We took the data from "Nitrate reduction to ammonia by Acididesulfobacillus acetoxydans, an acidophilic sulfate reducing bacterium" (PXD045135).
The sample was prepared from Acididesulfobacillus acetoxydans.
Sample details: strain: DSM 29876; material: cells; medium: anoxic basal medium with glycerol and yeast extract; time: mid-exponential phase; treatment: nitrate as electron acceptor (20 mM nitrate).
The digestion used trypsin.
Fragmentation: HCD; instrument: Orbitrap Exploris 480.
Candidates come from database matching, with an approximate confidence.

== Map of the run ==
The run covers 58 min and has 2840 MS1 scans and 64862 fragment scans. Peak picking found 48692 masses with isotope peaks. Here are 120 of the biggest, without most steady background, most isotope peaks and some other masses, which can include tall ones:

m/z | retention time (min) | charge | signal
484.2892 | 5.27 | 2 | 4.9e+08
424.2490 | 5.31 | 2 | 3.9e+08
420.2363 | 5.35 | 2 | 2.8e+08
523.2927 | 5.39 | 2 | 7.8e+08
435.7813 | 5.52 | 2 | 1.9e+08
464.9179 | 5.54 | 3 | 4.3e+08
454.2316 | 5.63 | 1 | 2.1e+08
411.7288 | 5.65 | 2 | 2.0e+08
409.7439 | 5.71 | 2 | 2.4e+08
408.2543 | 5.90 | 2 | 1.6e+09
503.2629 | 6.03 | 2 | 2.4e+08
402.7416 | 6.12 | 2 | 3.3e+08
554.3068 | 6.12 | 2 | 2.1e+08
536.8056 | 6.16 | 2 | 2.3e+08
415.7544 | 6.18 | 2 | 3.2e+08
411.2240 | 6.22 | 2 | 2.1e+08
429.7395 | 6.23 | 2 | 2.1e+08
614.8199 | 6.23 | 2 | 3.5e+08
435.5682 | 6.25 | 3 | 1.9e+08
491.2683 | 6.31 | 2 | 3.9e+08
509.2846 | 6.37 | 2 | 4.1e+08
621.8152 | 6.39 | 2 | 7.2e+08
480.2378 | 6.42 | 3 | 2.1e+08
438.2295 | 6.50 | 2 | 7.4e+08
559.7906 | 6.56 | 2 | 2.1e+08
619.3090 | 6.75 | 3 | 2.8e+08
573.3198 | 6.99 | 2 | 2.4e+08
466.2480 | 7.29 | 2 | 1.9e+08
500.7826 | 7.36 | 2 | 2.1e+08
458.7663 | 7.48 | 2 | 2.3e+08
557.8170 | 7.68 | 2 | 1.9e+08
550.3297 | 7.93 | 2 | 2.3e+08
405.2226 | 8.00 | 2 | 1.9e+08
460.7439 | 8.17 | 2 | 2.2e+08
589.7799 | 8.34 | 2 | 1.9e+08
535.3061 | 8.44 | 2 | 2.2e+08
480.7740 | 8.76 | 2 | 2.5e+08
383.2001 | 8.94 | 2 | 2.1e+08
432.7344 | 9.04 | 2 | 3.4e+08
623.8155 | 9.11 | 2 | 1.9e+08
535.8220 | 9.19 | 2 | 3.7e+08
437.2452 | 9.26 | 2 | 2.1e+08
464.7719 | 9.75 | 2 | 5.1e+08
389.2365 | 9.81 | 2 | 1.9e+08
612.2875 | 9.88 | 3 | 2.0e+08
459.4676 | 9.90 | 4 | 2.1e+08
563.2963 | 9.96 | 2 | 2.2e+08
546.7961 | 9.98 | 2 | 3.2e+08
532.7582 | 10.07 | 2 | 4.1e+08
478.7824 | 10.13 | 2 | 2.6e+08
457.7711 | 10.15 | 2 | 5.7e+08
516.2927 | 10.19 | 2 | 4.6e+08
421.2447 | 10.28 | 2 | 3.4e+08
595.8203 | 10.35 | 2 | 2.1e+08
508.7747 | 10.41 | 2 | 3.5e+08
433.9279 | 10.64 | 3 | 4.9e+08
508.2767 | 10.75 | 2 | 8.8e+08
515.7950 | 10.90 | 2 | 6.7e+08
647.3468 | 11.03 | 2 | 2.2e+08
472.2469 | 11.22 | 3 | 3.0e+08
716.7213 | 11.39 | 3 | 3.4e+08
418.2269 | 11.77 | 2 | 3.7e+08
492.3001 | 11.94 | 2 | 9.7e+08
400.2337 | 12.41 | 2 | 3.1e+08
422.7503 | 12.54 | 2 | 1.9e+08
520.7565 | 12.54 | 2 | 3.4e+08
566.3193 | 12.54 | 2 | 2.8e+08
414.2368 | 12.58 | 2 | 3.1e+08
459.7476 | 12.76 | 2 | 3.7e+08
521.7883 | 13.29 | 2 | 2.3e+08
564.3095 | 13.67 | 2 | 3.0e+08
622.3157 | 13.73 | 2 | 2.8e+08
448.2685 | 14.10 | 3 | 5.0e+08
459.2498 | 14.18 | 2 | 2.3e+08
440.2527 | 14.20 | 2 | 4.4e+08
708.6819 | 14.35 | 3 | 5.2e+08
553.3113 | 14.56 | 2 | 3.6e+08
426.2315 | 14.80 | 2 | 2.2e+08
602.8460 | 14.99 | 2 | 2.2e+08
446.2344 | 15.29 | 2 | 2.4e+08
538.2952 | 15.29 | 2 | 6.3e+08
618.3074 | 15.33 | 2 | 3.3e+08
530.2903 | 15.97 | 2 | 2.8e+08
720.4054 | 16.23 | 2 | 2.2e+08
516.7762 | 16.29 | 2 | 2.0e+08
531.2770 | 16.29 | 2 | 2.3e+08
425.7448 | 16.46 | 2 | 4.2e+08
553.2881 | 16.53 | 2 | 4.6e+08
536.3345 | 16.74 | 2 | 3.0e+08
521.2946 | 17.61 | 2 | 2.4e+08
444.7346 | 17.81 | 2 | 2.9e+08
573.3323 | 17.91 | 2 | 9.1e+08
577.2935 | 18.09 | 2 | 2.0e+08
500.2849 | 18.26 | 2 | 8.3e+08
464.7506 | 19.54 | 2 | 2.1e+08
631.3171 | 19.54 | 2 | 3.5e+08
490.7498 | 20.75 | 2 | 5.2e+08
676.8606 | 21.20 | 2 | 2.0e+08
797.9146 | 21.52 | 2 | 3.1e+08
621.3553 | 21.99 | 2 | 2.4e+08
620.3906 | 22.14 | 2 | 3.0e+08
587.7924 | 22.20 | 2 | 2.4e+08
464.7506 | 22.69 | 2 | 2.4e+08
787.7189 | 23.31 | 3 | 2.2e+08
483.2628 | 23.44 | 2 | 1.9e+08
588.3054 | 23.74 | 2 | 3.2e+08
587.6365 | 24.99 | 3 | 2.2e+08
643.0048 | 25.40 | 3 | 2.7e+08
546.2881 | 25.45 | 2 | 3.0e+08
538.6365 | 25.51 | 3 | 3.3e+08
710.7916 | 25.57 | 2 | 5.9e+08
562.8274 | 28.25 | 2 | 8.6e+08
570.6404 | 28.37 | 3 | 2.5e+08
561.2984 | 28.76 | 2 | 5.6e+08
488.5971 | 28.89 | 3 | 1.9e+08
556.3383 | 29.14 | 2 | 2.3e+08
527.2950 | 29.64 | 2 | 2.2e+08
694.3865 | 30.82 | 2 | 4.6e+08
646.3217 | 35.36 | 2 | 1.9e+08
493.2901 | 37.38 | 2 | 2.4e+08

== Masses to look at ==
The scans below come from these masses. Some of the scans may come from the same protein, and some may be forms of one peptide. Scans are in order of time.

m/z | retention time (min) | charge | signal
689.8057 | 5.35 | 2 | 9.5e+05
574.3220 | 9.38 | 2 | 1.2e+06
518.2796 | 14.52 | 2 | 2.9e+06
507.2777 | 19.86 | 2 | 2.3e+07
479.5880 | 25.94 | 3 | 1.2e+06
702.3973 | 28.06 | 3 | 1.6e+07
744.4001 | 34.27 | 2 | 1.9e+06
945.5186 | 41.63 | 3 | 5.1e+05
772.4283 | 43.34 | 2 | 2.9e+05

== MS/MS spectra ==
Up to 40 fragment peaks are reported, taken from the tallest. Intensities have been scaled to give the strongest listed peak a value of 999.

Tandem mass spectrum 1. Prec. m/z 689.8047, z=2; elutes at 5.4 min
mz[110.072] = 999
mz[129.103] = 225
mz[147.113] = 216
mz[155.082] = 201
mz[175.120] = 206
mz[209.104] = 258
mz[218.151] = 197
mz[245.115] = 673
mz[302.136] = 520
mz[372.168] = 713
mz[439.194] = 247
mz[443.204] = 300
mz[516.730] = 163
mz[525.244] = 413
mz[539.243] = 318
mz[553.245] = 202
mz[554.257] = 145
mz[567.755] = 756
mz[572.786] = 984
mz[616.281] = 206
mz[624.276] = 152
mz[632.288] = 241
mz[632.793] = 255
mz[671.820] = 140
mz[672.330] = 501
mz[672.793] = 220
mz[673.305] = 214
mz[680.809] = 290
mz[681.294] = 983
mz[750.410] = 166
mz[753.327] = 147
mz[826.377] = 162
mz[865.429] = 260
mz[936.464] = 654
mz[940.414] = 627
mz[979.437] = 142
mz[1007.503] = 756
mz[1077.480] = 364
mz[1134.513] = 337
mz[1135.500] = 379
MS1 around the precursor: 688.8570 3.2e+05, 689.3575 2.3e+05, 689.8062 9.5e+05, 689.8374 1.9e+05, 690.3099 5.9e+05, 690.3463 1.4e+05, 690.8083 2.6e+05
Fragment annotation: 245.115 = y2 +PE | 302.136 = y3 +G | 439.194 = y4 +H | 553.245 = y5 +N | 753.327 = y7 +AE | 632.288 = y11^2+ | 826.377 = b7 | 940.414 = b8 +N | 1077.480 = b9 +H | 539.243 = b9^2+ | 1134.513 = b10 +G | 567.755 = b10^2+ | 616.281 = b11^2+ +P | 680.809 = prec-18^2+ | 681.294 = prec-17^2+ | 155.082 = internal GP | 110.072 = H immonium | 632.793 = y11^2+ isotope
Best hit: DREPQAENHGPE 99%

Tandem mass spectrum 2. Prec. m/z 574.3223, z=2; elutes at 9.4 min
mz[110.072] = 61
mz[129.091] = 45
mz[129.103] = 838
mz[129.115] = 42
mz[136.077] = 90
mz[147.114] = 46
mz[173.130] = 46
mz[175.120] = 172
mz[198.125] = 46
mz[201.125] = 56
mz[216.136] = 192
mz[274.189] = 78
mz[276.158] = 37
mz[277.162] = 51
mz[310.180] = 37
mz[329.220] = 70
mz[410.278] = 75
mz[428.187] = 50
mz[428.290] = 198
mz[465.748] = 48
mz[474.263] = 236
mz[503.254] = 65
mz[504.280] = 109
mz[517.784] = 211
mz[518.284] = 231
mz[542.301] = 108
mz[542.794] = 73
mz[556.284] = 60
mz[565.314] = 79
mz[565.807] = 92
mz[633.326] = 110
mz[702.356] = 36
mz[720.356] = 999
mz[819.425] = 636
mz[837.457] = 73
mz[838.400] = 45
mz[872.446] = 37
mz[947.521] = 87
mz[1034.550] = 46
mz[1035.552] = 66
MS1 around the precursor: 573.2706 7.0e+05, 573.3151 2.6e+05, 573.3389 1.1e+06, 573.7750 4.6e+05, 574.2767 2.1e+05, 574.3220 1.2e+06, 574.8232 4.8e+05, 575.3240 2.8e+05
Fragment annotation: 175.120 = y1 +R | 504.280 = y4 +TLD | 633.326 = y5 +E | 720.356 = y6 +S | 819.425 = y7 +V | 947.521 = y8 +K | 474.263 = y8^2+ | 1034.550 = y9 +S | 517.784 = y9^2+ | 201.125 = b2 +LS | 329.220 = b3 +K | 428.290 = b4 +V | 465.748 = y8-17^2+ | 410.278 = b4-18 | 173.130 = a2 | 565.314 = prec-18^2+ | 565.807 = prec-17^2+ | 198.125 = internal SK-18 | 216.136 = internal SK | 129.115 = R immonium | 518.284 = y9^2+ isotope
Best hit: LSKVSETLDR 99%

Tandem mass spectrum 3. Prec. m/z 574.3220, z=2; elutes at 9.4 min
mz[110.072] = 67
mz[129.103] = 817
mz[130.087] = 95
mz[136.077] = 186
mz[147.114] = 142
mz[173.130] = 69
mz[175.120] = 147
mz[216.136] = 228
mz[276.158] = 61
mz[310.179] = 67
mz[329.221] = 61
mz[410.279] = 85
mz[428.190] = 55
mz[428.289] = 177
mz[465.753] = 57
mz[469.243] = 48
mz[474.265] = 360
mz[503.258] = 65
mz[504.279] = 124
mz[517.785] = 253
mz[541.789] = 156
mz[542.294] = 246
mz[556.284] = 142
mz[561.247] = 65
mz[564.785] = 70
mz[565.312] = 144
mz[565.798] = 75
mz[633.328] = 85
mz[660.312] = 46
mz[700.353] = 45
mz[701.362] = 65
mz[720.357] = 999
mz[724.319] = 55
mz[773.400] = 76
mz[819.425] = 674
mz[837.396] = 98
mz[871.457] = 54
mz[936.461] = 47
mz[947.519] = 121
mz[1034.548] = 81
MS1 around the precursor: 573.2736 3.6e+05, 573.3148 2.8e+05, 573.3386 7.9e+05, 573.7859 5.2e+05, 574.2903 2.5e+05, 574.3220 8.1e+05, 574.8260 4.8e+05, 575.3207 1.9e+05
Same precursor as scan 2 and at about the same time. The peaks in common include that scan's y4, y5, y6, y7, y8, y8^2+, y9 and y9^2+.
Fragment annotation: 175.120 = y1 +R | 504.279 = y4 +TLD | 633.328 = y5 +E | 720.357 = y6 +S | 819.425 = y7 +V | 947.519 = y8 +K | 474.265 = y8^2+ | 1034.548 = y9 +S | 517.785 = y9^2+ | 329.221 = b3 +LSK | 428.289 = b4 +V | 465.753 = y8-17^2+ | 410.279 = b4-18 | 173.130 = a2 | 565.312 = prec-18^2+ | 216.136 = internal SK
Best hit: LSKVSETLDR 99%

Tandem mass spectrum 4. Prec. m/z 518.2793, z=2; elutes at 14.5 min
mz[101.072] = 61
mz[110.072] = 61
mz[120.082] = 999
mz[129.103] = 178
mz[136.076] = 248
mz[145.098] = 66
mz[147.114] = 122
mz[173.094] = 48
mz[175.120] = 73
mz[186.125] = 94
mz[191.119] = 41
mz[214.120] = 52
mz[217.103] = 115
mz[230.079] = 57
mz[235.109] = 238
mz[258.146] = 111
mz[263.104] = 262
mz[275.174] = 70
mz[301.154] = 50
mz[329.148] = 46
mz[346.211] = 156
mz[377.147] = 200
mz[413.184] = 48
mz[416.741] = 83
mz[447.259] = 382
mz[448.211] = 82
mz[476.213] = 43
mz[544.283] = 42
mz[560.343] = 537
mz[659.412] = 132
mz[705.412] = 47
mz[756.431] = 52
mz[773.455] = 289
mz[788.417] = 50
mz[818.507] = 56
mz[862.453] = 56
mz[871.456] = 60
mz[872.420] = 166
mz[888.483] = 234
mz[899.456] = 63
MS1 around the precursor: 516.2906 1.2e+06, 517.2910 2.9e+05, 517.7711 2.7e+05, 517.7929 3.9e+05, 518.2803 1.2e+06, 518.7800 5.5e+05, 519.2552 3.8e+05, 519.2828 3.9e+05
Fragment annotation: 147.114 = y1 +K | 275.174 = y2 +Q | 346.211 = y3 +A | 447.259 = y4 +T | 560.343 = y5 +I | 659.412 = y6 +V | 773.455 = y7 +N | 888.483 = y8 +D | 263.104 = b2 +FD | 377.147 = b3 +N | 476.213 = b4 +V | 129.103 = y1-18 | 258.146 = y2-17 | 756.431 = y7-17 | 871.456 = y8-17 | 872.420 = b8-17 | 235.109 = a2 | 145.098 = internal TA-28 | 173.094 = internal TA | 186.125 = internal NV-28 | 214.120 = internal NV | 230.079 = internal DN | 301.154 = internal TAQ | 329.148 = internal DNV | 101.072 = Q immonium | 120.082 = F immonium
Best hit: FDNVITAQK 99%

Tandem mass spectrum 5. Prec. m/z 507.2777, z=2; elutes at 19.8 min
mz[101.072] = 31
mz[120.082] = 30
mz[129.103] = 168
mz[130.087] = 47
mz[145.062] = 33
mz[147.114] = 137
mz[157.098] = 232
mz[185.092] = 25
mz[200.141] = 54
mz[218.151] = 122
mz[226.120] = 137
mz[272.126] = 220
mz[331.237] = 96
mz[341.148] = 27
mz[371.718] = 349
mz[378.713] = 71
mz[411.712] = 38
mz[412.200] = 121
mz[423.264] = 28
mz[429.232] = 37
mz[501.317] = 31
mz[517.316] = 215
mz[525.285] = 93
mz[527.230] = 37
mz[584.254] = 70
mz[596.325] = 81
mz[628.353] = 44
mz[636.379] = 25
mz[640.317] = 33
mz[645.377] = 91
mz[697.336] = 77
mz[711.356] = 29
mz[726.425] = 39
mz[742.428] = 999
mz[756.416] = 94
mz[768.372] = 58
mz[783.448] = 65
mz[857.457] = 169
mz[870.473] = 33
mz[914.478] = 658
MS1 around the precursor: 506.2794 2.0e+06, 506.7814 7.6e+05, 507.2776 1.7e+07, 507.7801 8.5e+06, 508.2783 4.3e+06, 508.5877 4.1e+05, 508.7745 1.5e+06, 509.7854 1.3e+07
Fragment annotation: 147.114 = y1 +K | 218.151 = y2 +A | 331.237 = y3 +L | 517.316 = y4 +W | 645.377 = y5 +Q | 742.428 = y6 +P | 371.718 = y6^2+ | 857.457 = y7 +D | 429.232 = y7^2+ | 914.478 = y8 +G | 157.098 = b2 +VG | 272.126 = b3 +D | 130.087 = y1-17 | 200.141 = y2-18 | 628.353 = y5-17 | 129.103 = a2 | 226.120 = internal PQ | 341.148 = internal DPQ | 412.200 = internal PQW | 525.285 = internal PQWL | 527.230 = internal DPQW | 596.325 = internal PQWLA | 101.072 = Q immonium
Best hit: VGDPQWLAK 99%

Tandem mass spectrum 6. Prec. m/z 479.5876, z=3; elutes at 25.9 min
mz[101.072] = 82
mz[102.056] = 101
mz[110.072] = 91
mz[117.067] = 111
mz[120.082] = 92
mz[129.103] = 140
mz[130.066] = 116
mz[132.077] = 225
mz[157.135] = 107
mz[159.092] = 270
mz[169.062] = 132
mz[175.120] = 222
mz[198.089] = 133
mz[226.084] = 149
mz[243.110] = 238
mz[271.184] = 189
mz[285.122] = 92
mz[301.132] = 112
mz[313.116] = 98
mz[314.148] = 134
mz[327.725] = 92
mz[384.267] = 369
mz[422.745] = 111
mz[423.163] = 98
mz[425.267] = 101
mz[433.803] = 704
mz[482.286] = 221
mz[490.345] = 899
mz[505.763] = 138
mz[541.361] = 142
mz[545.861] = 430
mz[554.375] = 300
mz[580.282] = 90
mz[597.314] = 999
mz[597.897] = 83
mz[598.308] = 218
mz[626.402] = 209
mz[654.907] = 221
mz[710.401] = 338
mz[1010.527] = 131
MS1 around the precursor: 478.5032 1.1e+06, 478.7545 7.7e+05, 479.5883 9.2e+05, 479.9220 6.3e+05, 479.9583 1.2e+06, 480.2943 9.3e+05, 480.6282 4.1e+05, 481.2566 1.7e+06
Fragment annotation: 175.120 = y1 +R | 425.267 = y3 +LH | 482.286 = y4 +G | 597.314 = y5 +N[+0.9840] | 710.401 = y6 +L | 1010.527 = y9 +GGW | 505.763 = y9^2+ | 243.110 = b2 +NQ | 314.148 = b3 +A | 580.282 = y5-17 | 226.084 = b2-17 | 301.132 = internal GGW | 101.072 = Q immonium | 110.072 = H immonium | 159.092 = W immonium
Best hit: NQALGGWLN[+0.9840]GLHR 99%

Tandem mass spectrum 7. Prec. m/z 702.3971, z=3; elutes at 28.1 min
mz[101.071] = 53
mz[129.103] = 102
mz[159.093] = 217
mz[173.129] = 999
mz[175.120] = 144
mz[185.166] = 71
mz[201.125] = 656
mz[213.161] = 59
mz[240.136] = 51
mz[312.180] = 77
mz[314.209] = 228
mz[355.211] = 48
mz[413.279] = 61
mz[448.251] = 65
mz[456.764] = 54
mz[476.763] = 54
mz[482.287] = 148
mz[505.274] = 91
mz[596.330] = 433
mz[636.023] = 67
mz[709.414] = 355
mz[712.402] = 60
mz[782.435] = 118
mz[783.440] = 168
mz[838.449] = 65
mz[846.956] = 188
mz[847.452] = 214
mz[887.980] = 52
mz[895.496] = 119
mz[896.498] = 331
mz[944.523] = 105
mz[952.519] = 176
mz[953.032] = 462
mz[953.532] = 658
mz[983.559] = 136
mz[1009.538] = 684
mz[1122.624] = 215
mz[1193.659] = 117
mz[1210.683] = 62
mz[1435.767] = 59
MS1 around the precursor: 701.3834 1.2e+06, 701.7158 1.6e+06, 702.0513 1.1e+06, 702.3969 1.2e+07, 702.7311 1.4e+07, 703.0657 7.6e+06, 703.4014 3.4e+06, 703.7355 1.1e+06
Fragment annotation: 175.120 = y1 +R | 312.180 = y2 +H | 482.287 = y4 +GL | 596.330 = y5 +N | 709.414 = y6 +L | 355.211 = y6^2+ | 895.496 = y7 +W | 448.251 = y7^2+ | 952.519 = y8 +G | 476.763 = y8^2+ | 1009.538 = y9 +G | 505.274 = y9^2+ | 1122.624 = y10 +L | 1193.659 = y11 +A | 1435.767 = y13 +NQ | 782.435 = y14^2+ +K | 846.956 = y15^2+ +E | 896.498 = y16^2+ +V | 953.032 = y17^2+ +L | 201.125 = b2 +TV | 314.209 = b3 +L | 413.279 = b4 +V | 456.764 = b8^2+ | 983.559 = b9 +A | 1210.683 = b12 +LGG | 838.449 = y15-17^2+ | 887.980 = y16-17^2+ | 944.523 = y17-17^2+ | 173.129 = a2 | 185.166 = internal VL-28 | 213.161 = internal VL | 101.071 = Q immonium | 159.093 = W immonium | 847.452 = y15^2+ isotope | 953.532 = y17^2+ isotope
Best hit: TVLVEKNQALGGWLNGLHR 99%

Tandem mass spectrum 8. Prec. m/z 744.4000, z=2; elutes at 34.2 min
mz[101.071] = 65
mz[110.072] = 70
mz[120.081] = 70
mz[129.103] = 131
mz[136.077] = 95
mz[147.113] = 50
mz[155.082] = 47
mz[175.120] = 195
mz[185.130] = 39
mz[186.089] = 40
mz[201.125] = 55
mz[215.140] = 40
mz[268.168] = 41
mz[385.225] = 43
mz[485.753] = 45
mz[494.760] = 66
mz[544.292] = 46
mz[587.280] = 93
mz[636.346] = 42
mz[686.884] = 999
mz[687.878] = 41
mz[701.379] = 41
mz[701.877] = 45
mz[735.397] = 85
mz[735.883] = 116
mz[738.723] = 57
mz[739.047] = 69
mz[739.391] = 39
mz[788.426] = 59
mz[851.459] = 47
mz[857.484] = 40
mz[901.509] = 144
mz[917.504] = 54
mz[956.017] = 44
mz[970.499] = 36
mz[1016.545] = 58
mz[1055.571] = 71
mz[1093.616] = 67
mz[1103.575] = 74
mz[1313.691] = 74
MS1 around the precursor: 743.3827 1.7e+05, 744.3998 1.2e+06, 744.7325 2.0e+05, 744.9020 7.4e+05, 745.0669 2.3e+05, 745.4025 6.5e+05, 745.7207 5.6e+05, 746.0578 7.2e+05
Fragment annotation: 175.120 = y1 +R | 788.426 = y7 | 901.509 = y8 +L | 1016.545 = y9 +D | 1103.575 = y10 +S | 686.884 = y12^2+ +LR | 385.225 = b3 +DLR | 587.280 = b5 +SD | 970.499 = b9 | 485.753 = b9^2+ | 1313.691 = b12 +LTE | 201.125 = a2 | 735.397 = prec-18^2+ | 735.883 = prec-17^2+ | 185.130 = internal LA | 215.140 = internal LT | 101.071 = Q immonium
Best hit: DLRSDLAQALTER 99%

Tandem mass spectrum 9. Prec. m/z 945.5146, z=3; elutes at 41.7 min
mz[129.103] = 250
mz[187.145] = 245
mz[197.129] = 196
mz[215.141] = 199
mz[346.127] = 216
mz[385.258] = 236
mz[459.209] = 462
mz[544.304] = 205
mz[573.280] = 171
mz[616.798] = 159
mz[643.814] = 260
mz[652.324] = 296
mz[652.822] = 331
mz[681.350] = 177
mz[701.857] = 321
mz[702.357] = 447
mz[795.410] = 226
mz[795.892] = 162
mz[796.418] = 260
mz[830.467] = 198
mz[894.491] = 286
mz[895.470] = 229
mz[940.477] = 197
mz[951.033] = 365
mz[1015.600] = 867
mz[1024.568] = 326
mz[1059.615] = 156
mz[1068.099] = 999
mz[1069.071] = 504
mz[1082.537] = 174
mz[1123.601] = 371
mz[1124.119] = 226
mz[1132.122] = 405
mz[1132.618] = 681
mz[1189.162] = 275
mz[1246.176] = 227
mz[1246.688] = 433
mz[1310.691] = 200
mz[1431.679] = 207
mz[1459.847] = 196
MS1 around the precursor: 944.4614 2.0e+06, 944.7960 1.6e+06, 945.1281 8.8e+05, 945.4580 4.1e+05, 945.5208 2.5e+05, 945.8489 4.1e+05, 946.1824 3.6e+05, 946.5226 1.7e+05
Fragment annotation: 385.258 = y3 +PIR | 1015.600 = y9 | 1459.847 = y14 | 830.467 = y16^2+ +EA | 894.491 = y17^2+ +Q | 951.033 = y18^2+ +L | 1024.568 = y19^2+ +F | 1068.099 = y20^2+ +S | 1132.122 = y21^2+ +Q | 1246.176 = y23^2+ +DL | 1310.691 = y24^2+ +E | 215.141 = b2 +LT | 459.209 = b4 +ED | 1123.601 = y21-17^2+ | 197.129 = b2-18 | 187.145 = a2 | 346.127 = internal TED | 1132.618 = y21^2+ isotope | 1246.688 = y23^2+ isotope
Best hit: LTEDLQSFLQEATGSAKPGYVTIPIR 90%

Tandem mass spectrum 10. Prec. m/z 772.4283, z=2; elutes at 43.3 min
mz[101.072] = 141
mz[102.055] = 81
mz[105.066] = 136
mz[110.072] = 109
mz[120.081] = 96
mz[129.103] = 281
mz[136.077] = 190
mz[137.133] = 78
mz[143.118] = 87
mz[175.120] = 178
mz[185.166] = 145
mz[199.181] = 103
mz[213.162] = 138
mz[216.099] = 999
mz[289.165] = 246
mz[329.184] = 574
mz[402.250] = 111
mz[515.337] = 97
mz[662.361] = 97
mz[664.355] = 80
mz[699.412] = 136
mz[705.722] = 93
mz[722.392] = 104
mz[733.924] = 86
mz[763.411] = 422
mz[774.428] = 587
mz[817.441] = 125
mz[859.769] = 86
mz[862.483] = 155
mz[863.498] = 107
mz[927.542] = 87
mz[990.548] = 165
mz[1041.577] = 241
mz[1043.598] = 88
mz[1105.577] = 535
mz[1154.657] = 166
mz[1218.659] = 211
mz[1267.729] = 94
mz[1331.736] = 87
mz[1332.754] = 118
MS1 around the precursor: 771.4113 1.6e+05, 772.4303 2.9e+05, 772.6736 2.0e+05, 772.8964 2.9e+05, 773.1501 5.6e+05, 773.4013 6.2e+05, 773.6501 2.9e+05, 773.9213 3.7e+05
Fragment annotation: none made
Best hit: not identified

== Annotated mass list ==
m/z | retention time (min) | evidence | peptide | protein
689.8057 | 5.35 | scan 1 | DREPQAENHGPE | YtxH-like protein (A0A8S0XV74)
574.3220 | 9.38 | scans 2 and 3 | LSKVSETLDR | CoB--CoM heterodisulfide reductase 1 iron-sulfur subunit A (A0A8S0W1S7)
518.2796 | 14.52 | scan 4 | FDNVITAQK | CoB--CoM heterodisulfide reductase 1 iron-sulfur subunit A (A0A8S0W1S7)
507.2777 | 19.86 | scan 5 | VGDPQWLAK | YtxH-like protein (A0A8S0XV74)
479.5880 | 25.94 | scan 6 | NQALGGWLN[+0.9840]GLHR | CoB--CoM heterodisulfide reductase 1 iron-sulfur subunit A (A0A8S0W1S7)
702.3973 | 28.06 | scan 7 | TVLVEKNQALGGWLNGLHR | CoB--CoM heterodisulfide reductase 1 iron-sulfur subunit A (A0A8S0W1S7)
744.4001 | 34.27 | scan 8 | DLRSDLAQALTER | YtxH-like protein (A0A8S0XV74)
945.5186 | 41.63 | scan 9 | LTEDLQSFLQEATGSAKPGYVTIPIR | YtxH-like protein (A0A8S0XV74)
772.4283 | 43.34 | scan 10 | unknown | -

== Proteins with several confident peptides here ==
- Scans 1, 5, 8 and 9: 4 peptides of YtxH-like protein (DEACI_0706, A0A8S0XV74). These scans cover residues 37-58 and 62-99 of its 99 residues.
- Scans 2, 3, 4, 6 and 7: 4 peptides of CoB--CoM heterodisulfide reductase 1 iron-sulfur subunit A (DEACI_0457, A0A8S0W1S7). These scans cover residues 162-180, 267-275 and 686-695 of its 738 residues.